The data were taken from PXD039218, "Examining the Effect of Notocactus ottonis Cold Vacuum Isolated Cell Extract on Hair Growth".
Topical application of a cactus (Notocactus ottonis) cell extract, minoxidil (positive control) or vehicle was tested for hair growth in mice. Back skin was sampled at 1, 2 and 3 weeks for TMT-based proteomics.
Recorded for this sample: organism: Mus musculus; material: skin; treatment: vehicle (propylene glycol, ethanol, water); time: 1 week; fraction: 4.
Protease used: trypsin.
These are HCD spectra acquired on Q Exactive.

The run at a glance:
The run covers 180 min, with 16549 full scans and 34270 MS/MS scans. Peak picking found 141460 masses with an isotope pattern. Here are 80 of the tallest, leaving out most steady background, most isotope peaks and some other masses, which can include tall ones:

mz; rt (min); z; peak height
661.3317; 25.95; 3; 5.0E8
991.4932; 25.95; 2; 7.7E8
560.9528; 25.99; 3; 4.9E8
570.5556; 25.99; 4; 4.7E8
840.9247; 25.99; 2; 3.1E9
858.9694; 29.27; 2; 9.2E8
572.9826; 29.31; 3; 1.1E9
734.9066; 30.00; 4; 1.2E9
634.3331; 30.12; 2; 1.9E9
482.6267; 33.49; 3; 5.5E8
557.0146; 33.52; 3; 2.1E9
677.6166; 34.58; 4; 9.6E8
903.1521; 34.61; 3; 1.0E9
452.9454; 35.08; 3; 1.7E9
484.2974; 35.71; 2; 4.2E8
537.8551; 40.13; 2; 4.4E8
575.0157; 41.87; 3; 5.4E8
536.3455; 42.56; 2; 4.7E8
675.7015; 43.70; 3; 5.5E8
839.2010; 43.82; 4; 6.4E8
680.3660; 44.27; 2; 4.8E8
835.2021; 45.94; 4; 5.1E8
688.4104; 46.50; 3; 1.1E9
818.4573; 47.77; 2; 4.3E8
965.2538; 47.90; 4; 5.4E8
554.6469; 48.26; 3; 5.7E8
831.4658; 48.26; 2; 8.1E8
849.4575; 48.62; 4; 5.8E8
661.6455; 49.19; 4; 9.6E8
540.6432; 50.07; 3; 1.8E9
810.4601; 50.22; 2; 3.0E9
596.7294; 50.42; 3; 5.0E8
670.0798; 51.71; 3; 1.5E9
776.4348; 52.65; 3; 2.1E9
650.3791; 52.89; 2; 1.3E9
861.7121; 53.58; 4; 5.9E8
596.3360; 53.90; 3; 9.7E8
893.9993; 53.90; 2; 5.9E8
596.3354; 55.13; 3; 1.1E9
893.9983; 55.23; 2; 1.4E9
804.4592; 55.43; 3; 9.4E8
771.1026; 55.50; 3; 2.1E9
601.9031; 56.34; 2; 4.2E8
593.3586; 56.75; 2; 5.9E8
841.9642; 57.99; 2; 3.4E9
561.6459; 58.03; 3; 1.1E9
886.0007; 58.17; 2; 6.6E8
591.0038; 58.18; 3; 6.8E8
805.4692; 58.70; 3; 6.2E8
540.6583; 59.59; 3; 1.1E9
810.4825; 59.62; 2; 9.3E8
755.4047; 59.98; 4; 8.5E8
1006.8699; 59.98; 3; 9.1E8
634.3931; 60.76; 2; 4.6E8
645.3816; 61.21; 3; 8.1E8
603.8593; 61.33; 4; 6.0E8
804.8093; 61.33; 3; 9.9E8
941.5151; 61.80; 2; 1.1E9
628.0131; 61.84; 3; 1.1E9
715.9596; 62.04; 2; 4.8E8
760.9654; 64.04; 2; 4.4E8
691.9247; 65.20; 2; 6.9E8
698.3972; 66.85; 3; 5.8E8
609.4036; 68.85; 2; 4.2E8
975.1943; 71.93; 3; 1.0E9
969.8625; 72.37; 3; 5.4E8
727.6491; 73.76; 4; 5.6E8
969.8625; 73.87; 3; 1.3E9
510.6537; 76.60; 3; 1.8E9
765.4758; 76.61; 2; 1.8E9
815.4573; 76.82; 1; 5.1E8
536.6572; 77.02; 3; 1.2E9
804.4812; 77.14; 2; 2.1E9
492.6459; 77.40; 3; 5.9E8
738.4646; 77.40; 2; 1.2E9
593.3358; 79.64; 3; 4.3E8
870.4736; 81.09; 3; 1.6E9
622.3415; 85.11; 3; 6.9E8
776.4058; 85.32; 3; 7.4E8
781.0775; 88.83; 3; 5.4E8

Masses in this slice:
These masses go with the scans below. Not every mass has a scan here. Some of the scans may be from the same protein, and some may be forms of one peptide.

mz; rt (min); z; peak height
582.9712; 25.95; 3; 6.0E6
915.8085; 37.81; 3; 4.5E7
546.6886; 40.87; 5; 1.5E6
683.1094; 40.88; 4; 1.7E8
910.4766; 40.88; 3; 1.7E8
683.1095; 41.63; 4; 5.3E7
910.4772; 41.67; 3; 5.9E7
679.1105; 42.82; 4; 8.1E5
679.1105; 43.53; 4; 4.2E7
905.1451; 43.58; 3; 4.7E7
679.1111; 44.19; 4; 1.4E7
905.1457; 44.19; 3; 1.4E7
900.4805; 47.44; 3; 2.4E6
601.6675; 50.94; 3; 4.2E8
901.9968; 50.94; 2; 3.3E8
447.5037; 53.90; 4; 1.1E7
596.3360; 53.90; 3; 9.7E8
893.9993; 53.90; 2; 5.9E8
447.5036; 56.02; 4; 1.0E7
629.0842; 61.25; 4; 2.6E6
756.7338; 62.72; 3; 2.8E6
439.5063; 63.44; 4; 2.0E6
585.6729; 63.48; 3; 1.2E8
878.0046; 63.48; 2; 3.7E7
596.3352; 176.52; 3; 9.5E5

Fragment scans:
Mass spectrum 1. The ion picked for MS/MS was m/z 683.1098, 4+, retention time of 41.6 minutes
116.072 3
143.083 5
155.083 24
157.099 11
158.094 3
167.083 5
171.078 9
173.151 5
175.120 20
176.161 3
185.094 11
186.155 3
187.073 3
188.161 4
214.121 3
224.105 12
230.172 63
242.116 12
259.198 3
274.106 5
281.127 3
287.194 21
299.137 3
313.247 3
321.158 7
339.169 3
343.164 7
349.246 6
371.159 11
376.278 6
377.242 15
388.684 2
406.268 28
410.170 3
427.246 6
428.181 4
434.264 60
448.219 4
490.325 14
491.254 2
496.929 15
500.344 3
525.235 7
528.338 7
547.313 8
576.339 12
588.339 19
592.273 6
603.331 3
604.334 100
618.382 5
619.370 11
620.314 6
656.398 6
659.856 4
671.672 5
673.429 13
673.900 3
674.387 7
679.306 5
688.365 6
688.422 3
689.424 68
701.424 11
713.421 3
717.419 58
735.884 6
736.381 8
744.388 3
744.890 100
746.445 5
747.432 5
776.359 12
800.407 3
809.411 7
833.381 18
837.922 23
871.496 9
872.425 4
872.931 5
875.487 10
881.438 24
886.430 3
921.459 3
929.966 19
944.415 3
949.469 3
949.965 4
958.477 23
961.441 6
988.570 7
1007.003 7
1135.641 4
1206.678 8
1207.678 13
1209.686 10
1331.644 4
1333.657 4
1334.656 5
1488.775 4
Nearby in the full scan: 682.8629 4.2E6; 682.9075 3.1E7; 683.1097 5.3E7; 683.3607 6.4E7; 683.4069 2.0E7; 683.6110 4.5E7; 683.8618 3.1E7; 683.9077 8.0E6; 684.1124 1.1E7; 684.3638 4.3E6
Labelled peaks: [(175.120, "y1"), (448.219, "y4"), (592.273, "y6"), (679.306, "y7"), (776.359, "y8"), (388.684, "y8²⁺"), (833.381, "y9"), (961.441, "y10"), (659.856, "y11²⁺"), (688.365, "y12²⁺"), (1488.775, "y13"), (744.890, "y13²⁺"), (496.929, "y13³⁺"), (809.411, "y14²⁺"), (837.922, "y15²⁺"), (881.438, "y16²⁺"), (929.966, "y17²⁺"), (620.314, "y17³⁺"), (958.477, "y18²⁺"), (1007.003, "y19²⁺"), (671.672, "y19³⁺"), (287.194, "b1"), (434.264, "b2"), (547.313, "b3"), (604.334, "b4"), (717.419, "b5"), (871.496, "b7"), (158.094, "y1-NH3"), (944.415, "y10-NH3"), (735.884, "y13-H2O²⁺"), (736.381, "y13-NH3²⁺"), (800.407, "y14-H2O²⁺"), (872.931, "y16-NH3²⁺"), (921.459, "y17-NH3²⁺"), (949.469, "y18-H2O²⁺"), (949.965, "y18-NH3²⁺"), (259.198, "a1"), (406.268, "a2"), (576.339, "a4"), (689.424, "a5"), (143.083, "P(ox)G-CO internal"), (155.083, "PG internal"), (157.099, "PS-CO internal"), (167.083, "PS-H2O internal"), (171.078, "P(ox)G internal"), (185.094, "PS internal"), (187.073, "GE internal"), (224.105, "GPS-H2O internal"), (242.116, "GPS internal"), (274.106, "SGE internal"), (299.137, "GPSG internal"), (339.169, "PGPS internal"), (371.159, "PSGE internal"), (525.235, "PGPSGE internal"), (528.338, "P(ox)GK(tmt) internal"), (656.398, "P(ox)GK(tmt)Q internal"), (713.421, "P(ox)GK(tmt)QG internal"), (230.172, "intact tag")]
ID: (tmt)-GFP(ox)GLPGPSGEP(ox)GK(tmt)QGPSGSSGER
ID confidence: 90%
Alternatives: nothing close
From: Collagen alpha-1(I) chain (Col1a1, P11087, Mus musculus)

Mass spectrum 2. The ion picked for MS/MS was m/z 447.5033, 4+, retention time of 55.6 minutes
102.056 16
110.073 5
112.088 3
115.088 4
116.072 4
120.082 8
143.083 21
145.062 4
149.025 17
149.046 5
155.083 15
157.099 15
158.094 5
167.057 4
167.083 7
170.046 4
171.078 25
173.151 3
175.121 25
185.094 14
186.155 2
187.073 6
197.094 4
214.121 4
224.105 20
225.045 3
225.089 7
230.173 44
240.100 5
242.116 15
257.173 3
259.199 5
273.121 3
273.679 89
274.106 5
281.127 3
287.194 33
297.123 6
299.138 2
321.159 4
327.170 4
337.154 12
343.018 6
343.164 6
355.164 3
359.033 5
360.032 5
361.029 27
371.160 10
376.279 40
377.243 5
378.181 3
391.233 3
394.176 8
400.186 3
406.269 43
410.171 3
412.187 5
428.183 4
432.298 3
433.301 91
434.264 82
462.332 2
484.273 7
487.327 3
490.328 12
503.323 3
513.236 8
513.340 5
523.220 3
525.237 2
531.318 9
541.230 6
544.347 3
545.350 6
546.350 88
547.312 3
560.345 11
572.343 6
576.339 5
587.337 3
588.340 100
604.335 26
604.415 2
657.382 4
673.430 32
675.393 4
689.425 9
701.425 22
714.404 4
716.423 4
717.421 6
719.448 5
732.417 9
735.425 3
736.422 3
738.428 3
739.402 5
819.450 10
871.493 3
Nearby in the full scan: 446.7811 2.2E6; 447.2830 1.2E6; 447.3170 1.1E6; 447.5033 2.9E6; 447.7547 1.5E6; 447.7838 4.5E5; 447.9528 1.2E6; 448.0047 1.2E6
Against scan 1, this peptide measures about 942.43 Da lighter. Recurring here: scan 1's b1, b2 and b7. Shifted by that mass, divided by the ion's charge: that scan's y13 to 546.350 (y3 here), y13²⁺ to 273.679 (y3²⁺ here).
Labelled peaks: [(376.279, "y1"), (433.301, "y2"), (546.350, "y3"), (273.679, "y3²⁺"), (675.393, "y4"), (732.417, "y5"), (819.450, "y6"), (287.194, "b1"), (434.264, "b2"), (531.318, "b3"), (588.340, "b4"), (701.425, "b5"), (871.493, "b7"), (657.382, "y4-H2O"), (714.404, "y5-H2O"), (259.199, "a1"), (406.269, "a2"), (503.323, "a3"), (560.345, "a4"), (673.430, "a5"), (143.083, "P(ox)G-CO internal"), (145.062, "SG internal"), (155.083, "PG internal"), (157.099, "PS-CO internal"), (167.083, "PS-H2O internal"), (171.078, "P(ox)G internal"), (185.094, "PS internal"), (187.073, "GE internal"), (224.105, "GPS-H2O internal"), (242.116, "GPS internal"), (274.106, "SGE internal"), (299.138, "GPSG internal"), (355.164, "P(ox)GPS internal"), (371.160, "PSGE internal"), (412.187, "P(ox)GPSG internal"), (541.230, "P(ox)GPSGE internal"), (102.056, "imm. E"), (120.082, "imm. F"), (230.173, "intact tag")]
ID: (tmt)-GFPGLP(ox)GPSGEP(ox)GK(tmt)
ID confidence: 65%
Alternatives: (tmt)-GFP(ox)GLPGPSGEP(ox)GK(tmt) (confidence 5%)
The site of the modification is ambiguous.
From: Collagen alpha-1(I) chain (Col1a1, P11087, Mus musculus) (or a close relative), if the peptide is right

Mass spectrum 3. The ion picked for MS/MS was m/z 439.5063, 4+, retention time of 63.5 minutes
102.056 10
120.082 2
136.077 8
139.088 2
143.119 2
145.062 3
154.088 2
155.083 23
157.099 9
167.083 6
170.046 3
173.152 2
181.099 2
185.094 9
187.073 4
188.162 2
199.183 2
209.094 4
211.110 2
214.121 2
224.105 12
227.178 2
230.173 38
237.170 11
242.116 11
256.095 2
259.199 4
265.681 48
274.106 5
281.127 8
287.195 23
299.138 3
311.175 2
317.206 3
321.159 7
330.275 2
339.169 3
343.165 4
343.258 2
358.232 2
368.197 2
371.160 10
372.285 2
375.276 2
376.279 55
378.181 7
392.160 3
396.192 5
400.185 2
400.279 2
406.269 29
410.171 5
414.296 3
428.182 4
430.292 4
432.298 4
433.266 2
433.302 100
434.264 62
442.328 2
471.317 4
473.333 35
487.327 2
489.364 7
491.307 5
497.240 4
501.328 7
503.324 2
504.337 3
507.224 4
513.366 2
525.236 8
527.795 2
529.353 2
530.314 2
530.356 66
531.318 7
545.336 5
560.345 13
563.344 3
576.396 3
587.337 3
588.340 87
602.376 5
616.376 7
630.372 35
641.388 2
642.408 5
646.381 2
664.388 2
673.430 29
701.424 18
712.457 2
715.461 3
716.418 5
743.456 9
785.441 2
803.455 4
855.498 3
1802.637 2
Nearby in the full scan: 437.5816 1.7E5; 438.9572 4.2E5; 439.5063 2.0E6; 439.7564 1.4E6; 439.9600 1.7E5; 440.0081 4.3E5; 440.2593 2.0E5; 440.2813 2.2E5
Labelled peaks: [(376.279, "y1"), (433.302, "y2"), (530.356, "y3"), (265.681, "y3²⁺"), (716.418, "y5"), (803.455, "y6"), (527.795, "y9²⁺"), (287.195, "b1"), (434.264, "b2"), (531.318, "b3"), (588.340, "b4"), (701.424, "b5"), (855.498, "b7"), (641.388, "y4-H2O"), (785.441, "y6-H2O"), (259.199, "a1"), (406.269, "a2"), (503.324, "a3"), (560.345, "a4"), (673.430, "a5"), (145.062, "SG internal"), (155.083, "PG internal"), (157.099, "PS-CO internal"), (167.083, "PS-H2O internal"), (185.094, "PS internal"), (187.073, "GE internal"), (224.105, "GPS-H2O internal"), (242.116, "GPS internal"), (256.095, "SGE-H2O internal"), (274.106, "SGE internal"), (299.138, "GPSG internal"), (339.169, "PGPS internal"), (371.160, "PSGE internal"), (396.192, "PGPSG internal"), (525.236, "PGPSGE internal"), (102.056, "imm. E"), (120.082, "imm. F"), (230.173, "intact tag")]
ID: (tmt)-GFPGLPGPSGEPGK(tmt)
ID confidence: 99%
Alternatives: nothing close
From: Collagen alpha-1(I) chain (Col1a1, P11087, Mus musculus) (or a close relative)

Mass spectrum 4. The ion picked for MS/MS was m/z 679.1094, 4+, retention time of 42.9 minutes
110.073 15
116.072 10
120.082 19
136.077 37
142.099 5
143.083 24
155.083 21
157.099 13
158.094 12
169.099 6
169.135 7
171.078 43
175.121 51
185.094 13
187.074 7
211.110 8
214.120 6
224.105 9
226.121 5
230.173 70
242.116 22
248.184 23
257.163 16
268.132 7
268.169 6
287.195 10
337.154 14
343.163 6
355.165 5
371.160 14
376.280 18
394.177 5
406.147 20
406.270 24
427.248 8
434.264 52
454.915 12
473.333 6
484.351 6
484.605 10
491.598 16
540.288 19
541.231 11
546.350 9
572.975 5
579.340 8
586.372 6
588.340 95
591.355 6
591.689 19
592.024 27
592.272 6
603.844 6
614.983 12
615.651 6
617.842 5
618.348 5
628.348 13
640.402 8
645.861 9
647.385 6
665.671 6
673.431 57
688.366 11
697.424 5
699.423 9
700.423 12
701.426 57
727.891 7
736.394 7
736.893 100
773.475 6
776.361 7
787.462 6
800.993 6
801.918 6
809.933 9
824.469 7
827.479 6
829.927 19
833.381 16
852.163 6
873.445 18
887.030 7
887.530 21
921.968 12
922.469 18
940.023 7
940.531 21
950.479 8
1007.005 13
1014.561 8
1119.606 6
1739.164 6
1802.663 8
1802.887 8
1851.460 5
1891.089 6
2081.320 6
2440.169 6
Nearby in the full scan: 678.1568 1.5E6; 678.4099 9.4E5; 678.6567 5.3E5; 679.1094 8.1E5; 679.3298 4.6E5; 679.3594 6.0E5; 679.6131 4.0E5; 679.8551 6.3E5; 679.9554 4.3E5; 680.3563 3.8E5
Relative to scan 1, the neutral mass is about 16.00 Da lighter. The peaks in common include scan 1's b1, b2, y1, y6, y8, y9, y12²⁺ and y19²⁺. Moved by the same mass, divided by the ion's charge: scan 1's b4 to 588.340, b5 to 701.426, y13²⁺ to 736.893, y13³⁺ to 491.598, y15²⁺ to 829.927.
Labelled peaks: [(175.121, "y1"), (268.132, "y5²⁺"), (592.272, "y6"), (776.361, "y8"), (833.381, "y9"), (688.366, "y12²⁺"), (736.893, "y13²⁺"), (491.598, "y13³⁺"), (829.927, "y15²⁺"), (873.445, "y16²⁺"), (921.968, "y17²⁺"), (614.983, "y17³⁺"), (950.479, "y18²⁺"), (1007.005, "y19²⁺"), (287.195, "b1"), (434.264, "b2"), (588.340, "b4"), (701.426, "b5"), (158.094, "y1-NH3"), (727.891, "y13-H2O²⁺"), (406.270, "a2"), (673.431, "a5"), (224.105, "GPS-H2O internal"), (242.116, "GPS internal"), (268.169, "PGL internal"), (355.165, "P(ox)GPS internal"), (371.160, "PSGE internal"), (541.231, "P(ox)GPSGE internal"), (640.402, "PGK(tmt)Q internal"), (697.424, "PGK(tmt)QG internal"), (120.082, "imm. F"), (230.173, "intact tag"), (922.469, "y17²⁺ 13C")]
ID: (tmt)-GFPGLP(ox)GPSGEPGK(tmt)QGPSGSSGER
ID confidence: 90%
Alternatives: nothing close
From: Collagen alpha-1(I) chain (Col1a1, P11087, Mus musculus)

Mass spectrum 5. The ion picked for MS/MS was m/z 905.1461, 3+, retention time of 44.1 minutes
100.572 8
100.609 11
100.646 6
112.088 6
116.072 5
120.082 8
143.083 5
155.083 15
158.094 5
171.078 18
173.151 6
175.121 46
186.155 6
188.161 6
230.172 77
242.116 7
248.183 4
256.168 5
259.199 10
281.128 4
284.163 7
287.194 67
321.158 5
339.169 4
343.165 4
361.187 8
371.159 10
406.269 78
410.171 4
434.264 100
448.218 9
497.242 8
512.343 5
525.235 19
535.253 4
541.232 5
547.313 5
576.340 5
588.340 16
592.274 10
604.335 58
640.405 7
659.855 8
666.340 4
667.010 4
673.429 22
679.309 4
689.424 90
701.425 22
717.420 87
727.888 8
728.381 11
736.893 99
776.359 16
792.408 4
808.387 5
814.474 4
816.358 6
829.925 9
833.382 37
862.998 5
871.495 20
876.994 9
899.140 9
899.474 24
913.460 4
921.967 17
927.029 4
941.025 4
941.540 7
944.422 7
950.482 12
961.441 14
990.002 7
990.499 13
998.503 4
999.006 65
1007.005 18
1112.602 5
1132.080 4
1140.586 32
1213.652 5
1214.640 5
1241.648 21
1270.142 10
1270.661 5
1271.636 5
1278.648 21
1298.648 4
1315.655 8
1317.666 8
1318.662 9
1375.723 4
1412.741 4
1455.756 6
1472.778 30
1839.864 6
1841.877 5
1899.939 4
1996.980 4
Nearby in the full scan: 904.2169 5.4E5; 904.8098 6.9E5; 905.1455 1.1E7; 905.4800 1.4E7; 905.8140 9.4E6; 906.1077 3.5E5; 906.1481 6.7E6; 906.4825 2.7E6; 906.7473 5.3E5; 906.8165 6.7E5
Same neutral mass as scan 4, at another charge. A modification may sit on another residue here, which would move the fragments between the two sites. Shared peaks include that scan's y1, y6, y8, y9, y13²⁺, y15²⁺, y17²⁺ and y18²⁺.
Labelled peaks: [(175.121, "y1"), (361.187, "y3"), (448.218, "y4"), (535.253, "y5"), (592.274, "y6"), (679.309, "y7"), (776.359, "y8"), (833.382, "y9"), (961.441, "y10"), (659.855, "y11²⁺"), (1375.723, "y12"), (1472.778, "y13"), (736.893, "y13²⁺"), (829.925, "y15²⁺"), (921.967, "y17²⁺"), (1899.939, "y18"), (950.482, "y18²⁺"), (999.006, "y19²⁺"), (1140.586, "y22²⁺"), (287.194, "b1"), (434.264, "b2"), (547.313, "b3"), (604.335, "b4"), (717.420, "b5"), (814.474, "b6"), (871.495, "b7"), (1112.602, "b10"), (1241.648, "b11"), (876.994, "b14²⁺"), (941.025, "b15²⁺"), (158.094, "y1-NH3"), (816.358, "y9-NH3"), (944.422, "y10-NH3"), (1455.756, "y13-NH3"), (727.888, "y13-H2O²⁺"), (728.381, "y13-NH3²⁺"), (792.408, "y14-H2O²⁺"), (913.460, "y17-NH3²⁺"), (990.002, "y19-H2O²⁺"), (990.499, "y19-NH3²⁺"), (1132.080, "y22-NH3²⁺"), (259.199, "a1"), (406.269, "a2"), (576.340, "a4"), (689.424, "a5"), (1213.652, "a11"), (899.140, "prec-H2O³⁺"), (899.474, "prec-NH3³⁺"), (143.083, "P(ox)G-CO internal"), (155.083, "PG internal"), (171.078, "P(ox)G internal"), (242.116, "GPS internal"), (284.163, "P(ox)GL internal"), (339.169, "PGPS internal"), (371.159, "PSGE internal"), (512.343, "PGK(tmt) internal"), (525.235, "PGPSGE internal"), (640.405, "PGK(tmt)Q internal"), (112.088, "imm. R-NH3"), (120.082, "imm. F"), (230.172, "intact tag")]
ID: (tmt)-GFP(ox)GLPGPSGEPGK(tmt)QGPSGSSGER
ID confidence: 90%
Alternatives: nothing close
From: Collagen alpha-1(I) chain (Col1a1, P11087, Mus musculus)

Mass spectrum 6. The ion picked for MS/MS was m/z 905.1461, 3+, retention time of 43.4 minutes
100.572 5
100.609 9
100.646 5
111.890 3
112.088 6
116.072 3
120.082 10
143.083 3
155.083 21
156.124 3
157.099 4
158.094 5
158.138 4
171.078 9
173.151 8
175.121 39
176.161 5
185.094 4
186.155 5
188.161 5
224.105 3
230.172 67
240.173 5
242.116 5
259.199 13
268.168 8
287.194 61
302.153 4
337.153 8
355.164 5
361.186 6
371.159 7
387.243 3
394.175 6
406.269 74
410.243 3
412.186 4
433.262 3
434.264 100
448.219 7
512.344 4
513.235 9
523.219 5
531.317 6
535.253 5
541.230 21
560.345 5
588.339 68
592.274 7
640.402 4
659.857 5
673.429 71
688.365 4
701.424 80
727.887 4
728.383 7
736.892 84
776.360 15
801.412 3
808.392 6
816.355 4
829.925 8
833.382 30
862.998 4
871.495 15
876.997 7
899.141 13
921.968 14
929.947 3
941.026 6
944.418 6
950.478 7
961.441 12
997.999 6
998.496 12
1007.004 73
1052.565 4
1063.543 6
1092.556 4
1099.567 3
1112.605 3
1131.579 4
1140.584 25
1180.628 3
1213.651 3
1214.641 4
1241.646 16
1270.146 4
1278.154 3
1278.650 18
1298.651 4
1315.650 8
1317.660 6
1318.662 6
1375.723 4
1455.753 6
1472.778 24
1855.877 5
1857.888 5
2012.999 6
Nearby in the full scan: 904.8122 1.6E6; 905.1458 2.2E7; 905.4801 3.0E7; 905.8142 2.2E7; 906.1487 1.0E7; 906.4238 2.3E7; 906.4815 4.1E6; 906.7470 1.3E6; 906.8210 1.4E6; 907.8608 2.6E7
The same precursor as scan 5. A modification may sit on another residue here, which would move the fragments between the two sites. Recurring here: scan 5's y11²⁺, y12, y13, y13²⁺, y15²⁺, y17²⁺, y18²⁺ and y22²⁺.
Labelled peaks: [(175.121, "y1"), (361.186, "y3"), (448.219, "y4"), (535.253, "y5"), (592.274, "y6"), (776.360, "y8"), (833.382, "y9"), (961.441, "y10"), (659.857, "y11²⁺"), (1375.723, "y12"), (688.365, "y12²⁺"), (1472.778, "y13"), (736.892, "y13²⁺"), (801.412, "y14²⁺"), (829.925, "y15²⁺"), (921.968, "y17²⁺"), (950.478, "y18²⁺"), (2012.999, "y19"), (1007.004, "y19²⁺"), (1063.543, "y20²⁺"), (1140.584, "y22²⁺"), (287.194, "b1"), (434.264, "b2"), (531.317, "b3"), (588.339, "b4"), (701.424, "b5"), (871.495, "b7"), (1112.605, "b10"), (1241.646, "b11"), (876.997, "b14²⁺"), (941.026, "b15²⁺"), (1270.146, "b23²⁺"), (158.094, "y1-NH3"), (816.355, "y9-NH3"), (944.418, "y10-NH3"), (1455.753, "y13-NH3"), (727.887, "y13-H2O²⁺"), (728.383, "y13-NH3²⁺"), (997.999, "y19-H2O²⁺"), (998.496, "y19-NH3²⁺"), (1131.579, "y22-H2O²⁺"), (1052.565, "b18-H2O²⁺"), (259.199, "a1"), (406.269, "a2"), (560.345, "a4"), (673.429, "a5"), (1213.651, "a11"), (899.141, "prec-H2O³⁺"), (143.083, "P(ox)G-CO internal"), (155.083, "PG internal"), (157.099, "PS-CO internal"), (171.078, "P(ox)G internal"), (185.094, "PS internal"), (224.105, "GPS-H2O internal"), (242.116, "GPS internal"), (268.168, "PGL internal"), (302.153, "FPG internal"), (355.164, "P(ox)GPS internal"), (371.159, "PSGE internal"), (412.186, "P(ox)GPSG internal"), (512.344, "PGK(tmt) internal"), (541.230, "P(ox)GPSGE internal"), (640.402, "PGK(tmt)Q internal"), (112.088, "imm. R-NH3"), (120.082, "imm. F"), (230.172, "intact tag")]
ID: (tmt)-GFPGLP(ox)GPSGEPGK(tmt)QGPSGSSGER
ID confidence: 90%
Alternatives: nothing close
From: Collagen alpha-1(I) chain (Col1a1, P11087, Mus musculus)

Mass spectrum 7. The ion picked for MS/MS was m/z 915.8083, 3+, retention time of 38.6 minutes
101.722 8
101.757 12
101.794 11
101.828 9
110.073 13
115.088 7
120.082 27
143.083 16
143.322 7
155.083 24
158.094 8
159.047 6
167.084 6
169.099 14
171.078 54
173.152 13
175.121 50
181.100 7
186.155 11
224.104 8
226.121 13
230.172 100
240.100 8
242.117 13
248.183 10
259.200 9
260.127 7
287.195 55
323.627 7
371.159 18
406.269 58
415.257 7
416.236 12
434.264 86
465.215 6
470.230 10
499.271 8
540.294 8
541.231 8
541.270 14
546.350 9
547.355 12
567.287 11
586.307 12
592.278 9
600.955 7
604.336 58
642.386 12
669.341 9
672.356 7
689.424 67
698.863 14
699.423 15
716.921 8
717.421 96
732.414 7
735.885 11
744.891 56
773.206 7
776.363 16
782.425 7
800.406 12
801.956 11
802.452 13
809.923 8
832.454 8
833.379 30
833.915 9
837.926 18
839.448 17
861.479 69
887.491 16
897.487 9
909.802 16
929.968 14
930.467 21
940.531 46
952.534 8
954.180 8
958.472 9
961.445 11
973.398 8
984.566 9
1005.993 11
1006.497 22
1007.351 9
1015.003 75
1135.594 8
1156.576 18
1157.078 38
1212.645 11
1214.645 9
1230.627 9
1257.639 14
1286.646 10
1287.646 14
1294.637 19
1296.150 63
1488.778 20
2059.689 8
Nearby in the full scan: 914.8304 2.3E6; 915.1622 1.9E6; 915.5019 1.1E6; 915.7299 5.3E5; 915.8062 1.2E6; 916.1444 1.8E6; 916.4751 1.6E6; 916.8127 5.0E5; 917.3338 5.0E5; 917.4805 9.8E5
Compared with scan 1, the neutral mass is about 15.99 Da heavier. Shared peaks include that scan's y8, y9, y10, y13, y13²⁺, y15²⁺, y17²⁺ and y18²⁺. Moved by the same mass, divided by the ion's charge: scan 1's b7 to 887.491, y19²⁺ to 1015.003.
Labelled peaks: [(175.121, "y1"), (181.100, "y3²⁺"), (592.278, "y6"), (776.363, "y8"), (833.379, "y9"), (961.445, "y10"), (1488.778, "y13"), (744.891, "y13²⁺"), (837.926, "y15²⁺"), (929.968, "y17²⁺"), (958.472, "y18²⁺"), (1015.003, "y19²⁺"), (1156.576, "y22²⁺"), (287.195, "b1"), (434.264, "b2"), (604.336, "b4"), (717.421, "b5"), (887.491, "b7"), (1257.639, "b11"), (158.094, "y1-NH3"), (735.885, "y13-H2O²⁺"), (800.406, "y14-H2O²⁺"), (1005.993, "y19-H2O²⁺"), (1006.497, "y19-NH3²⁺"), (259.200, "a1"), (406.269, "a2"), (689.424, "a5"), (909.802, "prec-H2O³⁺"), (143.083, "P(ox)G-CO internal"), (155.083, "GP internal"), (171.078, "P(ox)G internal"), (224.104, "GPS-H2O internal"), (242.117, "GPS internal"), (371.159, "PSGE internal"), (541.231, "P(ox)GPSGE internal"), (120.082, "imm. F"), (230.172, "intact tag"), (930.467, "y17²⁺ 13C"), (1157.078, "y22²⁺ 13C")]
ID: (tmt)-GFP(ox)GLP(ox)GPSGEP(ox)GK(tmt)QGPSGSSGER
ID confidence: 75%
Alternatives: nothing close
From: Collagen alpha-1(I) chain (Col1a1, P11087, Mus musculus), if the peptide is right

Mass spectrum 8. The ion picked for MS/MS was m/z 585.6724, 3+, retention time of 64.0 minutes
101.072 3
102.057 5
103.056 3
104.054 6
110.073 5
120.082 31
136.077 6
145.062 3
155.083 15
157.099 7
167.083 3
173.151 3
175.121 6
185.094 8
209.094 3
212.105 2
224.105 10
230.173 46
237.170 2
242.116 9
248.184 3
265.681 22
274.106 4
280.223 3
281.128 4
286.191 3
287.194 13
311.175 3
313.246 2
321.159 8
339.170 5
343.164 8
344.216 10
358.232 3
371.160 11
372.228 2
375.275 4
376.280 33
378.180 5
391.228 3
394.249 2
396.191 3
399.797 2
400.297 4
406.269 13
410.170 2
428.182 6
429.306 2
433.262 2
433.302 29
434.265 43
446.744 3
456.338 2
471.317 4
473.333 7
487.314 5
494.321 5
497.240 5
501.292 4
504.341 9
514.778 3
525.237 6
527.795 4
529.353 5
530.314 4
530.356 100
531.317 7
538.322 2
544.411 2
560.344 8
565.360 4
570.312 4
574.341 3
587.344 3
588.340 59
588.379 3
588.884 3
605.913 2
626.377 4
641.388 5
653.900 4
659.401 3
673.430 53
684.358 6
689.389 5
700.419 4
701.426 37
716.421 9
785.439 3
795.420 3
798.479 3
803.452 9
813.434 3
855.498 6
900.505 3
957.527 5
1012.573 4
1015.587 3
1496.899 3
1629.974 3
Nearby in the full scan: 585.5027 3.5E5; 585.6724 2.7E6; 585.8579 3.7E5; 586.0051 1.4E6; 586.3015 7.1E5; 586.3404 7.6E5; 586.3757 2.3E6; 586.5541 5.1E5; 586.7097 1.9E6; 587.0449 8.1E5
The same neutral mass as scan 3, in a different charge state. The peaks in common include that scan's b7, y1, y2, y3, y3²⁺, y5, y6 and y9²⁺.
Labelled peaks: [(376.280, "y1"), (433.302, "y2"), (530.356, "y3"), (265.681, "y3²⁺"), (659.401, "y4"), (716.421, "y5"), (803.452, "y6"), (900.505, "y7"), (957.527, "y8"), (527.795, "y9²⁺"), (287.194, "b1"), (434.265, "b2"), (531.317, "b3"), (588.340, "b4"), (701.426, "b5"), (798.479, "b6"), (855.498, "b7"), (641.388, "y4-H2O"), (785.439, "y6-H2O"), (406.269, "a2"), (560.344, "a4"), (673.430, "a5"), (145.062, "SG internal"), (155.083, "PG internal"), (157.099, "PS-CO internal"), (167.083, "PS-H2O internal"), (185.094, "PS internal"), (224.105, "GPS-H2O internal"), (242.116, "GPS internal"), (274.106, "SGE internal"), (339.170, "PGPS internal"), (371.160, "PSGE internal"), (396.191, "PGPSG internal"), (525.237, "PGPSGE internal"), (102.057, "imm. E"), (120.082, "imm. F"), (230.173, "intact tag")]
ID: (tmt)-GFPGLPGPSGEPGK(tmt)
ID confidence: 99%
Alternatives: nothing close
From: Collagen alpha-1(I) chain (Col1a1, P11087, Mus musculus) (or a close relative)

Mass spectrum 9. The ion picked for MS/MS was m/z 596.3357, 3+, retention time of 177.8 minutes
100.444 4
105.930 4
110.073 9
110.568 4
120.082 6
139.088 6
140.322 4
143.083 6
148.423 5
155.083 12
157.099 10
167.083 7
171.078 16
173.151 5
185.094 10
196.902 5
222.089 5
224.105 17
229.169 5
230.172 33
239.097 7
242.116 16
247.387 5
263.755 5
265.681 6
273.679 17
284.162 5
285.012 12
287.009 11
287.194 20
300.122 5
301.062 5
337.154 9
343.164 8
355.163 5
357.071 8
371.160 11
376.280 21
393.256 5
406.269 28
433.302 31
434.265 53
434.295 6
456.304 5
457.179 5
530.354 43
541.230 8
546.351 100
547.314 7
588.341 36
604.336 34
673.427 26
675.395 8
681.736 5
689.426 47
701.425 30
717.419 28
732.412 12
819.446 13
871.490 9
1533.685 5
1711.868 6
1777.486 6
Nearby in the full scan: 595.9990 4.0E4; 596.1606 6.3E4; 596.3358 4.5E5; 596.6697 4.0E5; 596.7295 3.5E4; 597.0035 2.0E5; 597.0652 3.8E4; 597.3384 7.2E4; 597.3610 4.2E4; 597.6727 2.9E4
Compared with scan 3, the neutral mass is about 31.99 Da heavier. The peaks in common include scan 3's b1, b2, y1 and y2.
Labelled peaks: [(376.280, "y1"), (433.302, "y2"), (546.351, "y3"), (273.679, "y3²⁺"), (675.395, "y4"), (732.412, "y5"), (819.446, "y6"), (287.194, "b1"), (434.265, "b2"), (547.314, "b3"), (604.336, "b4"), (717.419, "b5"), (871.490, "b7"), (406.269, "a2"), (689.426, "a5"), (143.083, "P(ox)G-CO internal"), (155.083, "PG internal"), (157.099, "PS-CO internal"), (167.083, "PS-H2O internal"), (171.078, "P(ox)G internal"), (185.094, "PS internal"), (224.105, "GPS-H2O internal"), (242.116, "GPS internal"), (284.162, "P(ox)GL internal"), (300.122, "GEP(ox) internal"), (371.160, "PSGE internal"), (541.230, "PSGEP(ox)G internal"), (120.082, "imm. F"), (230.172, "intact tag")]
ID: (tmt)-GFP(ox)GLPGPSGEP(ox)GK(tmt)
ID confidence: 65%
Alternatives: (tmt)-GFPGLP(ox)GPSGEP(ox)GK(tmt) (confidence 10%)
The site of the modification is ambiguous.
From: Collagen alpha-1(I) chain (Col1a1, P11087, Mus musculus) (or a close relative), if the peptide is right

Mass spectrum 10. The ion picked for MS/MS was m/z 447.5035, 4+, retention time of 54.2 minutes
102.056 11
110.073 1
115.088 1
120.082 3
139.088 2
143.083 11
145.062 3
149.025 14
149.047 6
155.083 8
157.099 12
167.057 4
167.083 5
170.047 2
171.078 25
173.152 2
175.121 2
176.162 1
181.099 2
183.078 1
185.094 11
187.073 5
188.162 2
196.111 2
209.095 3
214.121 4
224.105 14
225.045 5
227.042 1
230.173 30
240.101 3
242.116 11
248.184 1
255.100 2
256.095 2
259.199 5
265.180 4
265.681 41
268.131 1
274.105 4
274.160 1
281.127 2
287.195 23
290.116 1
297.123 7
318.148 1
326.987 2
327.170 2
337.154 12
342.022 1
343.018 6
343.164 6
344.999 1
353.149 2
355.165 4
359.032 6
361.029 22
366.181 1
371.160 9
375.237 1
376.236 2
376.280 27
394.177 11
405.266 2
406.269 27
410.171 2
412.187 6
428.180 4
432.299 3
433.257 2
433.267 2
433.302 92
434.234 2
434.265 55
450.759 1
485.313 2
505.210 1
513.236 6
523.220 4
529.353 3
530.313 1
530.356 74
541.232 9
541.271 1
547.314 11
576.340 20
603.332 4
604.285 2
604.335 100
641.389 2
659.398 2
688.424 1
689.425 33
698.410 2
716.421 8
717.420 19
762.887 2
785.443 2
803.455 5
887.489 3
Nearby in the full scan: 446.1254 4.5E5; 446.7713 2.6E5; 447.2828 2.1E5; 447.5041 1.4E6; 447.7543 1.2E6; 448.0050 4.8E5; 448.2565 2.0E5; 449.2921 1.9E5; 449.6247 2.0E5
Relative to scan 3, this peptide measures about 31.99 Da heavier. Shared peaks include that scan's b1, b2, y1, y2, y3, y3²⁺, y5 and y6. Moved by the same mass: scan 3's b7 to 887.489.
Labelled peaks: [(376.280, "y1"), (433.302, "y2"), (530.356, "y3"), (265.681, "y3²⁺"), (659.398, "y4"), (716.421, "y5"), (803.455, "y6"), (450.759, "y7²⁺"), (287.195, "b1"), (434.265, "b2"), (547.314, "b3"), (604.335, "b4"), (717.420, "b5"), (887.489, "b7"), (641.389, "y4-H2O"), (698.410, "y5-H2O"), (785.443, "y6-H2O"), (259.199, "a1"), (406.269, "a2"), (576.340, "a4"), (689.425, "a5"), (143.083, "P(ox)G-CO internal"), (145.062, "SG internal"), (155.083, "GP internal"), (157.099, "PS-CO internal"), (167.083, "PS-H2O internal"), (171.078, "P(ox)G internal"), (185.094, "PS internal"), (187.073, "GE internal"), (224.105, "GPS-H2O internal"), (242.116, "GPS internal"), (256.095, "SGE-H2O internal"), (268.131, "P(ox)GP internal"), (274.105, "SGE internal"), (318.148, "FP(ox)G internal"), (355.165, "P(ox)GPS internal"), (371.160, "PSGE internal"), (412.187, "P(ox)GPSG internal"), (541.232, "P(ox)GPSGE internal"), (102.056, "imm. E"), (120.082, "imm. F"), (230.173, "intact tag")]
ID: (tmt)-GFP(ox)GLP(ox)GPSGEPGK(tmt)
ID confidence: 75%
Alternatives: nothing close
From: Collagen alpha-1(I) chain (Col1a1, P11087, Mus musculus) (or a close relative), if the peptide is right

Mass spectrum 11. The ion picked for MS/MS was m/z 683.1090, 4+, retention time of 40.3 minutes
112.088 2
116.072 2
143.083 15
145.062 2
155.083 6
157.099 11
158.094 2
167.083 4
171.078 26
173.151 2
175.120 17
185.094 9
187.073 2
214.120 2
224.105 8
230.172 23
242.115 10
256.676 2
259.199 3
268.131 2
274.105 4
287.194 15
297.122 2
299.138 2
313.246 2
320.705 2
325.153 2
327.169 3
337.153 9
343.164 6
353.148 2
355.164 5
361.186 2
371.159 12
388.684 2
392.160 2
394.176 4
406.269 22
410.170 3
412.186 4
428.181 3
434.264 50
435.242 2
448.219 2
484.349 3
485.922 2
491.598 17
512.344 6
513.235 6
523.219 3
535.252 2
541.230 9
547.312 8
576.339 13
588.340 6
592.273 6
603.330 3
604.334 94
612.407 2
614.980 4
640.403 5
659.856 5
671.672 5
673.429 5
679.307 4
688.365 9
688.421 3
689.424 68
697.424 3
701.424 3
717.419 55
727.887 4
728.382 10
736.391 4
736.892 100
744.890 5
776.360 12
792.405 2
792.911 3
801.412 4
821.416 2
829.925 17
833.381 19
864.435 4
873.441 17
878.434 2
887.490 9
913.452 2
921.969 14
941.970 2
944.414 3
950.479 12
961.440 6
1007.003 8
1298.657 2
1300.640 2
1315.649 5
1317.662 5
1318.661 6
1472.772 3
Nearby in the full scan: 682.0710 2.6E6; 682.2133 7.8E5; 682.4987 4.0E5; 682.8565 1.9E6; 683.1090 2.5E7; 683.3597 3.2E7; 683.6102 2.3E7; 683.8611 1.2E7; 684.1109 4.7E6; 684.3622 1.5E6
The same precursor as scan 1. A modification may sit on another residue here, which would move the fragments between the two sites. Shared peaks include scan 1's y8, y8²⁺, y9, y10, y11²⁺, y12²⁺, y19²⁺ and y19³⁺.
Labelled peaks: [(175.120, "y1"), (361.186, "y3"), (448.219, "y4"), (535.252, "y5"), (268.131, "y5²⁺"), (592.273, "y6"), (679.307, "y7"), (776.360, "y8"), (388.684, "y8²⁺"), (833.381, "y9"), (961.440, "y10"), (659.856, "y11²⁺"), (688.365, "y12²⁺"), (1472.772, "y13"), (736.892, "y13²⁺"), (491.598, "y13³⁺"), (801.412, "y14²⁺"), (829.925, "y15²⁺"), (873.441, "y16²⁺"), (921.969, "y17²⁺"), (614.980, "y17³⁺"), (950.479, "y18²⁺"), (1007.003, "y19²⁺"), (671.672, "y19³⁺"), (287.194, "b1"), (434.264, "b2"), (547.312, "b3"), (604.334, "b4"), (717.419, "b5"), (887.490, "b7"), (158.094, "y1-NH3"), (944.414, "y10-NH3"), (727.887, "y13-H2O²⁺"), (792.405, "y14-H2O²⁺"), (821.416, "y15-NH3²⁺"), (864.435, "y16-H2O²⁺"), (913.452, "y17-NH3²⁺"), (941.970, "y18-NH3²⁺"), (259.199, "a1"), (406.269, "a2"), (576.339, "a4"), (689.424, "a5"), (143.083, "P(ox)G-CO internal"), (145.062, "SG internal"), (155.083, "GP internal"), (157.099, "PS-CO internal"), (167.083, "PS-H2O internal"), (171.078, "P(ox)G internal"), (185.094, "PS internal"), (187.073, "GE internal"), (224.105, "GPS-H2O internal"), (242.115, "GPS internal"), (274.105, "SGE internal"), (299.138, "GPSG internal"), (355.164, "P(ox)GPS internal"), (371.159, "PSGE internal"), (412.186, "P(ox)GPSG internal"), (512.344, "PGK(tmt) internal"), (541.230, "P(ox)GPSGE internal"), (640.403, "PGK(tmt)Q internal"), (697.424, "PGK(tmt)QG internal"), (112.088, "imm. R-NH3"), (230.172, "intact tag"), (792.911, "y14-H2O²⁺ 13C")]
ID: (tmt)-GFP(ox)GLP(ox)GPSGEPGK(tmt)QGPSGSSGER
ID confidence: 90%
Alternatives: nothing close
From: Collagen alpha-1(I) chain (Col1a1, P11087, Mus musculus)

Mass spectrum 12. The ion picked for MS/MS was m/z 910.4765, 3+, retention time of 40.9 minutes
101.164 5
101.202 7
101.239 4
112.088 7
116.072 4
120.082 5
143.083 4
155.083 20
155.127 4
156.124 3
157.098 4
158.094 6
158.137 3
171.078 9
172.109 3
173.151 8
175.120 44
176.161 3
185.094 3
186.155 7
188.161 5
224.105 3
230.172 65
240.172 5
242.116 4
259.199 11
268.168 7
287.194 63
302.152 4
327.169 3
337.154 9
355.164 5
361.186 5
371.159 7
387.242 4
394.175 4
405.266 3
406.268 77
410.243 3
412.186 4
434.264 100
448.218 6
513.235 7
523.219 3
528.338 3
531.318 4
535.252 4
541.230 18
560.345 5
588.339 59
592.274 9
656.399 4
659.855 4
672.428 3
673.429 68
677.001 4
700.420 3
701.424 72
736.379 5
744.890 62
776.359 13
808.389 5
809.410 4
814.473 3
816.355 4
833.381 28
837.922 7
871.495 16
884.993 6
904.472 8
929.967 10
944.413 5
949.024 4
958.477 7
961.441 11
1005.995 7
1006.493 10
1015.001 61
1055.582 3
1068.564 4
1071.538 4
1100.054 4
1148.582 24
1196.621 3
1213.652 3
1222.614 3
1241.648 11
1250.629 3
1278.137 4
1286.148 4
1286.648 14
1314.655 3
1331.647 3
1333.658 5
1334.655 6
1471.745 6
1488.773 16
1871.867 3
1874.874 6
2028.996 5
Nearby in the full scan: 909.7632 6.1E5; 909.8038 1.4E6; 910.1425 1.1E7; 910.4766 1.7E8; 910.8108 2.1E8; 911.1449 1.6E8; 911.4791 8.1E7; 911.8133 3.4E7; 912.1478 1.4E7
The same neutral mass as scan 11, at another charge. A modification may sit on another residue here, which would move the fragments between the two sites. Shared peaks include that scan's y3, y4, y5, y6, y8, y9, y10 and y11²⁺.
Labelled peaks: [(175.120, "y1"), (361.186, "y3"), (448.218, "y4"), (535.252, "y5"), (592.274, "y6"), (776.359, "y8"), (833.381, "y9"), (961.441, "y10"), (659.855, "y11²⁺"), (1488.773, "y13"), (744.890, "y13²⁺"), (809.410, "y14²⁺"), (837.922, "y15²⁺"), (929.967, "y17²⁺"), (958.477, "y18²⁺"), (2028.996, "y19"), (1015.001, "y19²⁺"), (1071.538, "y20²⁺"), (1100.054, "y21²⁺"), (1148.582, "y22²⁺"), (287.194, "b1"), (434.264, "b2"), (531.318, "b3"), (588.339, "b4"), (701.424, "b5"), (814.473, "b6"), (871.495, "b7"), (1055.582, "b9"), (1241.648, "b11"), (884.993, "b14²⁺"), (949.024, "b15²⁺"), (158.094, "y1-NH3"), (816.355, "y9-NH3"), (944.413, "y10-NH3"), (1471.745, "y13-NH3"), (736.379, "y13-NH3²⁺"), (1005.995, "y19-H2O²⁺"), (1006.493, "y19-NH3²⁺"), (259.199, "a1"), (406.268, "a2"), (560.345, "a4"), (673.429, "a5"), (1213.652, "a11"), (904.472, "prec-H2O³⁺"), (143.083, "P(ox)G-CO internal"), (155.083, "PG internal"), (157.098, "PS-CO internal"), (171.078, "P(ox)G internal"), (185.094, "PS internal"), (224.105, "GPS-H2O internal"), (242.116, "GPS internal"), (268.168, "PGL internal"), (302.152, "FPG internal"), (355.164, "P(ox)GPS internal"), (371.159, "PSGE internal"), (412.186, "P(ox)GPSG internal"), (528.338, "P(ox)GK(tmt) internal"), (541.230, "P(ox)GPSGE internal"), (656.399, "P(ox)GK(tmt)Q internal"), (112.088, "imm. R-NH3"), (120.082, "imm. F"), (230.172, "intact tag")]
ID: (tmt)-GFPGLP(ox)GPSGEP(ox)GK(tmt)QGPSGSSGER
ID confidence: 75%
Alternatives: nothing close
From: Collagen alpha-1(I) chain (Col1a1, P11087, Mus musculus), if the peptide is right

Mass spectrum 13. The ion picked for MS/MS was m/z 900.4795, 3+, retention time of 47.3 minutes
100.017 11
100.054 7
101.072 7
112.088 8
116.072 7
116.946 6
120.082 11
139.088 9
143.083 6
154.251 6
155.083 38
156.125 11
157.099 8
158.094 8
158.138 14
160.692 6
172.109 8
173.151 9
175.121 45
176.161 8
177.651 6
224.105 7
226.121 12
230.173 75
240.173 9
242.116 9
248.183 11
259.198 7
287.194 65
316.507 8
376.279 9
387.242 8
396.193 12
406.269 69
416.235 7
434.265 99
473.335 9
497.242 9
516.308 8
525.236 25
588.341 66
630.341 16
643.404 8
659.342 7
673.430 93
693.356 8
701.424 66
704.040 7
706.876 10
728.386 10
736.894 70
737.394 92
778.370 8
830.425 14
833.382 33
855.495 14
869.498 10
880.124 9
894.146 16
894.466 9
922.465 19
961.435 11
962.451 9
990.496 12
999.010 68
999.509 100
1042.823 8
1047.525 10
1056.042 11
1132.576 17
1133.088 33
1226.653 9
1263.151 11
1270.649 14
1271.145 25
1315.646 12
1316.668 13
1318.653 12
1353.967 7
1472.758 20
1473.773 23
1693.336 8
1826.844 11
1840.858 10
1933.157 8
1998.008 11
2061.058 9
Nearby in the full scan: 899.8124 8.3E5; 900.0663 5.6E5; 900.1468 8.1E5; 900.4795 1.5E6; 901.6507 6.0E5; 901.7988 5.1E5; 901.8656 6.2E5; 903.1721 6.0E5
Labelled peaks: [(175.121, "y1"), (833.382, "y9"), (1473.773, "y13"), (737.394, "y13²⁺"), (830.425, "y15²⁺"), (922.465, "y17²⁺"), (1998.008, "y19"), (999.509, "y19²⁺"), (1056.042, "y20²⁺"), (1133.088, "y22²⁺"), (287.194, "b1"), (434.265, "b2"), (588.341, "b4"), (701.424, "b5"), (855.495, "b7"), (158.094, "y1-NH3"), (728.386, "y13-H2O²⁺"), (990.496, "y19-H2O²⁺"), (1047.525, "y20-NH3²⁺"), (259.198, "a1"), (406.269, "a2"), (673.430, "a5"), (894.146, "prec-H2O³⁺"), (894.466, "prec-NH3³⁺"), (155.083, "PG internal"), (224.105, "GPS-H2O internal"), (242.116, "GPS internal"), (396.193, "PGPSG internal"), (525.236, "PGPSGE internal"), (112.088, "imm. R-NH3"), (120.082, "imm. F"), (230.173, "intact tag")]
ID: (tmt)-GFPGLPGPSGEPGK(tmt)Q(deam)GPSGSSGER picked at isotope +1
ID confidence: 55%
Alternatives: (tmt)-GFPGLPGPSGEPGK(tmt)QGPSGSSGER picked at isotope +2 (confidence 35%)
The extra dalton could be deamidation or an isotope peak.
From: Collagen alpha-1(I) chain (Col1a1, P11087, Mus musculus)

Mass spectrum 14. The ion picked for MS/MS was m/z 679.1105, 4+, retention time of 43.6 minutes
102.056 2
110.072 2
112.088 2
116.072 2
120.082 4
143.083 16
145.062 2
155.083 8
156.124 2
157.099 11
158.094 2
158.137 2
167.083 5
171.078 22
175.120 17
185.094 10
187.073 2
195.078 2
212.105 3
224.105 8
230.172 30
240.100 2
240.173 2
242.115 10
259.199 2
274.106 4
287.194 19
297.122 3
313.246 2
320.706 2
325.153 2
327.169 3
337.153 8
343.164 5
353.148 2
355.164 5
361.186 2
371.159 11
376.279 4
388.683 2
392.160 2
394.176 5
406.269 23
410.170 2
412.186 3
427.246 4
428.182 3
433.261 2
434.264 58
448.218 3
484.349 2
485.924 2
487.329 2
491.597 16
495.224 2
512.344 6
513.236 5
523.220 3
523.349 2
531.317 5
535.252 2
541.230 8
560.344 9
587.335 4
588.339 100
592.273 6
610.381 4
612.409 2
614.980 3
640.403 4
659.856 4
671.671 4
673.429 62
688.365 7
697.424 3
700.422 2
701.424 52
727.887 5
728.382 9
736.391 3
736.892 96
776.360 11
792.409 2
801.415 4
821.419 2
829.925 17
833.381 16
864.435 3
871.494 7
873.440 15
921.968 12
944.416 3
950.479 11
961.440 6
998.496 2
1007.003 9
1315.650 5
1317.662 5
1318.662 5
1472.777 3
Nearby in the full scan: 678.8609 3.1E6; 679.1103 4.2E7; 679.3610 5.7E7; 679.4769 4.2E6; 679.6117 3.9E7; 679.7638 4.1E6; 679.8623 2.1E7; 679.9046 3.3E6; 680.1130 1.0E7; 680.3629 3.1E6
Same neutral mass as scan 5, at another charge. A modification may sit on another residue here, which would move the fragments between the two sites. Recurring here: that scan's y9, y10, y11²⁺, y13, y13²⁺, y15²⁺, y17²⁺ and y18²⁺.
Labelled peaks: [(175.120, "y1"), (361.186, "y3"), (448.218, "y4"), (535.252, "y5"), (592.273, "y6"), (776.360, "y8"), (388.683, "y8²⁺"), (833.381, "y9"), (961.440, "y10"), (659.856, "y11²⁺"), (688.365, "y12²⁺"), (1472.777, "y13"), (736.892, "y13²⁺"), (491.597, "y13³⁺"), (801.415, "y14²⁺"), (829.925, "y15²⁺"), (873.440, "y16²⁺"), (921.968, "y17²⁺"), (614.980, "y17³⁺"), (950.479, "y18²⁺"), (1007.003, "y19²⁺"), (671.671, "y19³⁺"), (287.194, "b1"), (434.264, "b2"), (531.317, "b3"), (588.339, "b4"), (701.424, "b5"), (871.494, "b7"), (158.094, "y1-NH3"), (944.416, "y10-NH3"), (727.887, "y13-H2O²⁺"), (792.409, "y14-H2O²⁺"), (821.419, "y15-NH3²⁺"), (864.435, "y16-H2O²⁺"), (998.496, "y19-NH3²⁺"), (259.199, "a1"), (406.269, "a2"), (560.344, "a4"), (673.429, "a5"), (143.083, "P(ox)G-CO internal"), (145.062, "SG internal"), (155.083, "PG internal"), (157.099, "PS-CO internal"), (167.083, "PS-H2O internal"), (171.078, "P(ox)G internal"), (185.094, "PS internal"), (187.073, "GE internal"), (224.105, "GPS-H2O internal"), (242.115, "GPS internal"), (274.106, "SGE internal"), (355.164, "P(ox)GPS internal"), (371.159, "PSGE internal"), (412.186, "P(ox)GPSG internal"), (512.344, "PGK(tmt) internal"), (541.230, "P(ox)GPSGE internal"), (640.403, "PGK(tmt)Q internal"), (697.424, "PGK(tmt)QG internal"), (102.056, "imm. E"), (112.088, "imm. R-NH3"), (120.082, "imm. F"), (230.172, "intact tag"), (728.382, "y13-H2O²⁺ 13C")]
ID: (tmt)-GFPGLP(ox)GPSGEPGK(tmt)QGPSGSSGER
ID confidence: 90%
Alternatives: nothing close
From: Collagen alpha-1(I) chain (Col1a1, P11087, Mus musculus)

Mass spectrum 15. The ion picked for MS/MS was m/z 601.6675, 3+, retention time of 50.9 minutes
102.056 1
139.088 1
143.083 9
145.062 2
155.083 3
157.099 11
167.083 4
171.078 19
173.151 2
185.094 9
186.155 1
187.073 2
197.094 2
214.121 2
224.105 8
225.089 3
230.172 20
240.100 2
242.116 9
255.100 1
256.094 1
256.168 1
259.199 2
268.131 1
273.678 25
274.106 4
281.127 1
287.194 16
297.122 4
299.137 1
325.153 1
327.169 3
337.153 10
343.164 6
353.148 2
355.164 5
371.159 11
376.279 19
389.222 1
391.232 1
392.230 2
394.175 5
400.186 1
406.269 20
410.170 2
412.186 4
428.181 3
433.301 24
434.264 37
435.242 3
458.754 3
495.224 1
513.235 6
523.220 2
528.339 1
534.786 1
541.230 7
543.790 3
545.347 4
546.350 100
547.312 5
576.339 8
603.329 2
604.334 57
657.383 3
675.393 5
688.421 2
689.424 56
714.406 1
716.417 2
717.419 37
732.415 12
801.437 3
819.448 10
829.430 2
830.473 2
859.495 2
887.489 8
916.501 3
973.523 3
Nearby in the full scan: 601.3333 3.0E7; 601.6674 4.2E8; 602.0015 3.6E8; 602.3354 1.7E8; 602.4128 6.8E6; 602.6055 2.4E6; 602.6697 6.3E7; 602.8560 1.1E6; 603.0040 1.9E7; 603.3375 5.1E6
Compared with scan 3, the neutral mass is about 47.98 Da heavier. The peaks in common include that scan's b1, b2, y1 and y2.
Labelled peaks: [(376.279, "y1"), (433.301, "y2"), (546.350, "y3"), (273.678, "y3²⁺"), (675.393, "y4"), (732.415, "y5"), (819.448, "y6"), (916.501, "y7"), (458.754, "y7²⁺"), (973.523, "y8"), (543.790, "y9²⁺"), (287.194, "b1"), (434.264, "b2"), (547.312, "b3"), (604.334, "b4"), (717.419, "b5"), (830.473, "b6"), (887.489, "b7"), (528.339, "y3-H2O"), (657.383, "y4-H2O"), (714.406, "y5-H2O"), (801.437, "y6-H2O"), (534.786, "y9-H2O²⁺"), (259.199, "a1"), (406.269, "a2"), (576.339, "a4"), (689.424, "a5"), (859.495, "a7"), (143.083, "P(ox)G-CO internal"), (145.062, "SG internal"), (155.083, "GP internal"), (157.099, "PS-CO internal"), (167.083, "PS-H2O internal"), (171.078, "P(ox)G internal"), (185.094, "PS internal"), (187.073, "GE internal"), (224.105, "GPS-H2O internal"), (242.116, "GPS internal"), (256.094, "SGE-H2O internal"), (268.131, "P(ox)GP internal"), (274.106, "SGE internal"), (299.137, "GPSG internal"), (355.164, "P(ox)GPS internal"), (371.159, "PSGE internal"), (412.186, "P(ox)GPSG internal"), (541.230, "P(ox)GPSGE internal"), (102.056, "imm. E"), (230.172, "intact tag")]
ID: (tmt)-GFP(ox)GLP(ox)GPSGEP(ox)GK(tmt)
ID confidence: 90%
Alternatives: nothing close
From: Collagen alpha-1(I) chain (Col1a1, P11087, Mus musculus) (or a close relative)

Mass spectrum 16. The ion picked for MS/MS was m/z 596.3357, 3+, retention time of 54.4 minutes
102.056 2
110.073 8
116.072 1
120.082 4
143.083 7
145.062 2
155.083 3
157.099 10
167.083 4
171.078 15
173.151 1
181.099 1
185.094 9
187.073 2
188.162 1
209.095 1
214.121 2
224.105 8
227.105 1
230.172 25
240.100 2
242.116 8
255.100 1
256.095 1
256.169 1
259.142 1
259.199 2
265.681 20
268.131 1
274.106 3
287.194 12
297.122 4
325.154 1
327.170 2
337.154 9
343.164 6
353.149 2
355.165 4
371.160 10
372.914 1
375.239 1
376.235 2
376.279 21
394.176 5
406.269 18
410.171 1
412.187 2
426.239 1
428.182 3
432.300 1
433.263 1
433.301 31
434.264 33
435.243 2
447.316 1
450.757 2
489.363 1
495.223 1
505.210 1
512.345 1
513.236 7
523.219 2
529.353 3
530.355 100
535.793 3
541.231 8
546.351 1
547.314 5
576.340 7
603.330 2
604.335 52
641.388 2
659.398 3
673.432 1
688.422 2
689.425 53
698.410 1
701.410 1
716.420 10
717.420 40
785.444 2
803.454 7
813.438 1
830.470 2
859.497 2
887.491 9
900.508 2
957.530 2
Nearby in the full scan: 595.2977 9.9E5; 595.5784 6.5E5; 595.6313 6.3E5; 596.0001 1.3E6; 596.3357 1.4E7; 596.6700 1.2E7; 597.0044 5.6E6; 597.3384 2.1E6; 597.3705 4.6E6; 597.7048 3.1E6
Compared with scan 15, this peptide measures about 16.00 Da lighter. Shared peaks include that scan's b2, b3, b4, b5, b6, b7, y1 and y2. Moved by the same mass, divided by the ion's charge: scan 15's y3 to 530.355, y3²⁺ to 265.681, y4 to 659.398, y5 to 716.420, y6 to 803.454.
Labelled peaks: [(376.279, "y1"), (433.301, "y2"), (530.355, "y3"), (265.681, "y3²⁺"), (659.398, "y4"), (716.420, "y5"), (803.454, "y6"), (900.508, "y7"), (450.757, "y7²⁺"), (957.530, "y8"), (535.793, "y9²⁺"), (287.194, "b1"), (434.264, "b2"), (547.314, "b3"), (604.335, "b4"), (717.420, "b5"), (830.470, "b6"), (887.491, "b7"), (512.345, "y3-H2O"), (641.388, "y4-H2O"), (698.410, "y5-H2O"), (785.444, "y6-H2O"), (259.199, "a1"), (406.269, "a2"), (576.340, "a4"), (689.425, "a5"), (859.497, "a7"), (143.083, "P(ox)G-CO internal"), (145.062, "SG internal"), (155.083, "GP internal"), (157.099, "PS-CO internal"), (167.083, "PS-H2O internal"), (171.078, "P(ox)G internal"), (185.094, "PS internal"), (187.073, "GE internal"), (209.095, "EP-H2O internal"), (224.105, "GPS-H2O internal"), (227.105, "EP internal"), (242.116, "GPS internal"), (256.095, "SGE-H2O internal"), (268.131, "P(ox)GP internal"), (274.106, "SGE internal"), (355.165, "P(ox)GPS internal"), (371.160, "PSGE internal"), (412.187, "P(ox)GPSG internal"), (541.231, "P(ox)GPSGE internal"), (102.056, "imm. E"), (120.082, "imm. F"), (230.172, "intact tag")]
ID: (tmt)-GFP(ox)GLP(ox)GPSGEPGK(tmt)
ID confidence: 90%
Alternatives: nothing close
From: Collagen alpha-1(I) chain (Col1a1, P11087, Mus musculus) (or a close relative)

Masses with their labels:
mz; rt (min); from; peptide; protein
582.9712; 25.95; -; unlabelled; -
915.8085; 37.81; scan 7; (tmt)-GFP(ox)GLP(ox)GPSGEP(ox)GK(tmt)QGPSGSSGER (uncertain); Col1a1, if the peptide is right
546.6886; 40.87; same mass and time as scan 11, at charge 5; (tmt)-GFP(ox)GLP(ox)GPSGEPGK(tmt)QGPSGSSGER; Col1a1
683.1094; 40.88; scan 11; (tmt)-GFP(ox)GLP(ox)GPSGEPGK(tmt)QGPSGSSGER; Col1a1
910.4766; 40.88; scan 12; (tmt)-GFPGLP(ox)GPSGEP(ox)GK(tmt)QGPSGSSGER (uncertain); Col1a1, if the peptide is right
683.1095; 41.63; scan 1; (tmt)-GFP(ox)GLPGPSGEP(ox)GK(tmt)QGPSGSSGER; Col1a1
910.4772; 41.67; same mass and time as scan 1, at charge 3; (tmt)-GFP(ox)GLPGPSGEP(ox)GK(tmt)QGPSGSSGER; Col1a1
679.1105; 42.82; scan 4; (tmt)-GFPGLP(ox)GPSGEPGK(tmt)QGPSGSSGER; Col1a1
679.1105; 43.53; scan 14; (tmt)-GFPGLP(ox)GPSGEPGK(tmt)QGPSGSSGER; Col1a1
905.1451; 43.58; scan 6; (tmt)-GFPGLP(ox)GPSGEPGK(tmt)QGPSGSSGER; Col1a1
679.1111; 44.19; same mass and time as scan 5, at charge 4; (tmt)-GFP(ox)GLPGPSGEPGK(tmt)QGPSGSSGER; Col1a1
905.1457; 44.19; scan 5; (tmt)-GFP(ox)GLPGPSGEPGK(tmt)QGPSGSSGER; Col1a1
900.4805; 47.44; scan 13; (tmt)-GFPGLPGPSGEPGK(tmt)Q(deam)GPSGSSGER picked at isotope +1 (uncertain); Col1a1
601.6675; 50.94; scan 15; (tmt)-GFP(ox)GLP(ox)GPSGEP(ox)GK(tmt); Col1a1 (or a close relative)
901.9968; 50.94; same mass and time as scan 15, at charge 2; (tmt)-GFP(ox)GLP(ox)GPSGEP(ox)GK(tmt); Col1a1 (or a close relative)
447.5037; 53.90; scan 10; (tmt)-GFP(ox)GLP(ox)GPSGEPGK(tmt) (uncertain); Col1a1 (or a close relative), if the peptide is right
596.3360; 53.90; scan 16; (tmt)-GFP(ox)GLP(ox)GPSGEPGK(tmt); Col1a1 (or a close relative)
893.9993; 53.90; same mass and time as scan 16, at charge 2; (tmt)-GFP(ox)GLP(ox)GPSGEPGK(tmt); Col1a1 (or a close relative)
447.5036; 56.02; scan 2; (tmt)-GFPGLP(ox)GPSGEP(ox)GK(tmt) (uncertain); Col1a1 (or a close relative), if the peptide is right
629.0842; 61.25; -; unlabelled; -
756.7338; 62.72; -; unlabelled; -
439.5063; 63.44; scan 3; (tmt)-GFPGLPGPSGEPGK(tmt); Col1a1 (or a close relative)
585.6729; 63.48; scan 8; (tmt)-GFPGLPGPSGEPGK(tmt); Col1a1 (or a close relative)
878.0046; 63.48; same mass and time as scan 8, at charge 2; (tmt)-GFPGLPGPSGEPGK(tmt); Col1a1 (or a close relative)
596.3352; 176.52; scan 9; (tmt)-GFP(ox)GLPGPSGEP(ox)GK(tmt) (uncertain); Col1a1 (or a close relative), if the peptide is right

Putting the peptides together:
- Scans 1, 3, 4, 5, 6, 8, 11, 13, 14, 15 and 16: 2 peptides of Collagen alpha-1(I) chain (Col1a1, P11087, Mus musculus). These scans cover residues 960-983 of its 1453 residues. 1 of the peptides could also come from a close relative. Scans 2, 7, 9, 10 and 12 may belong here too.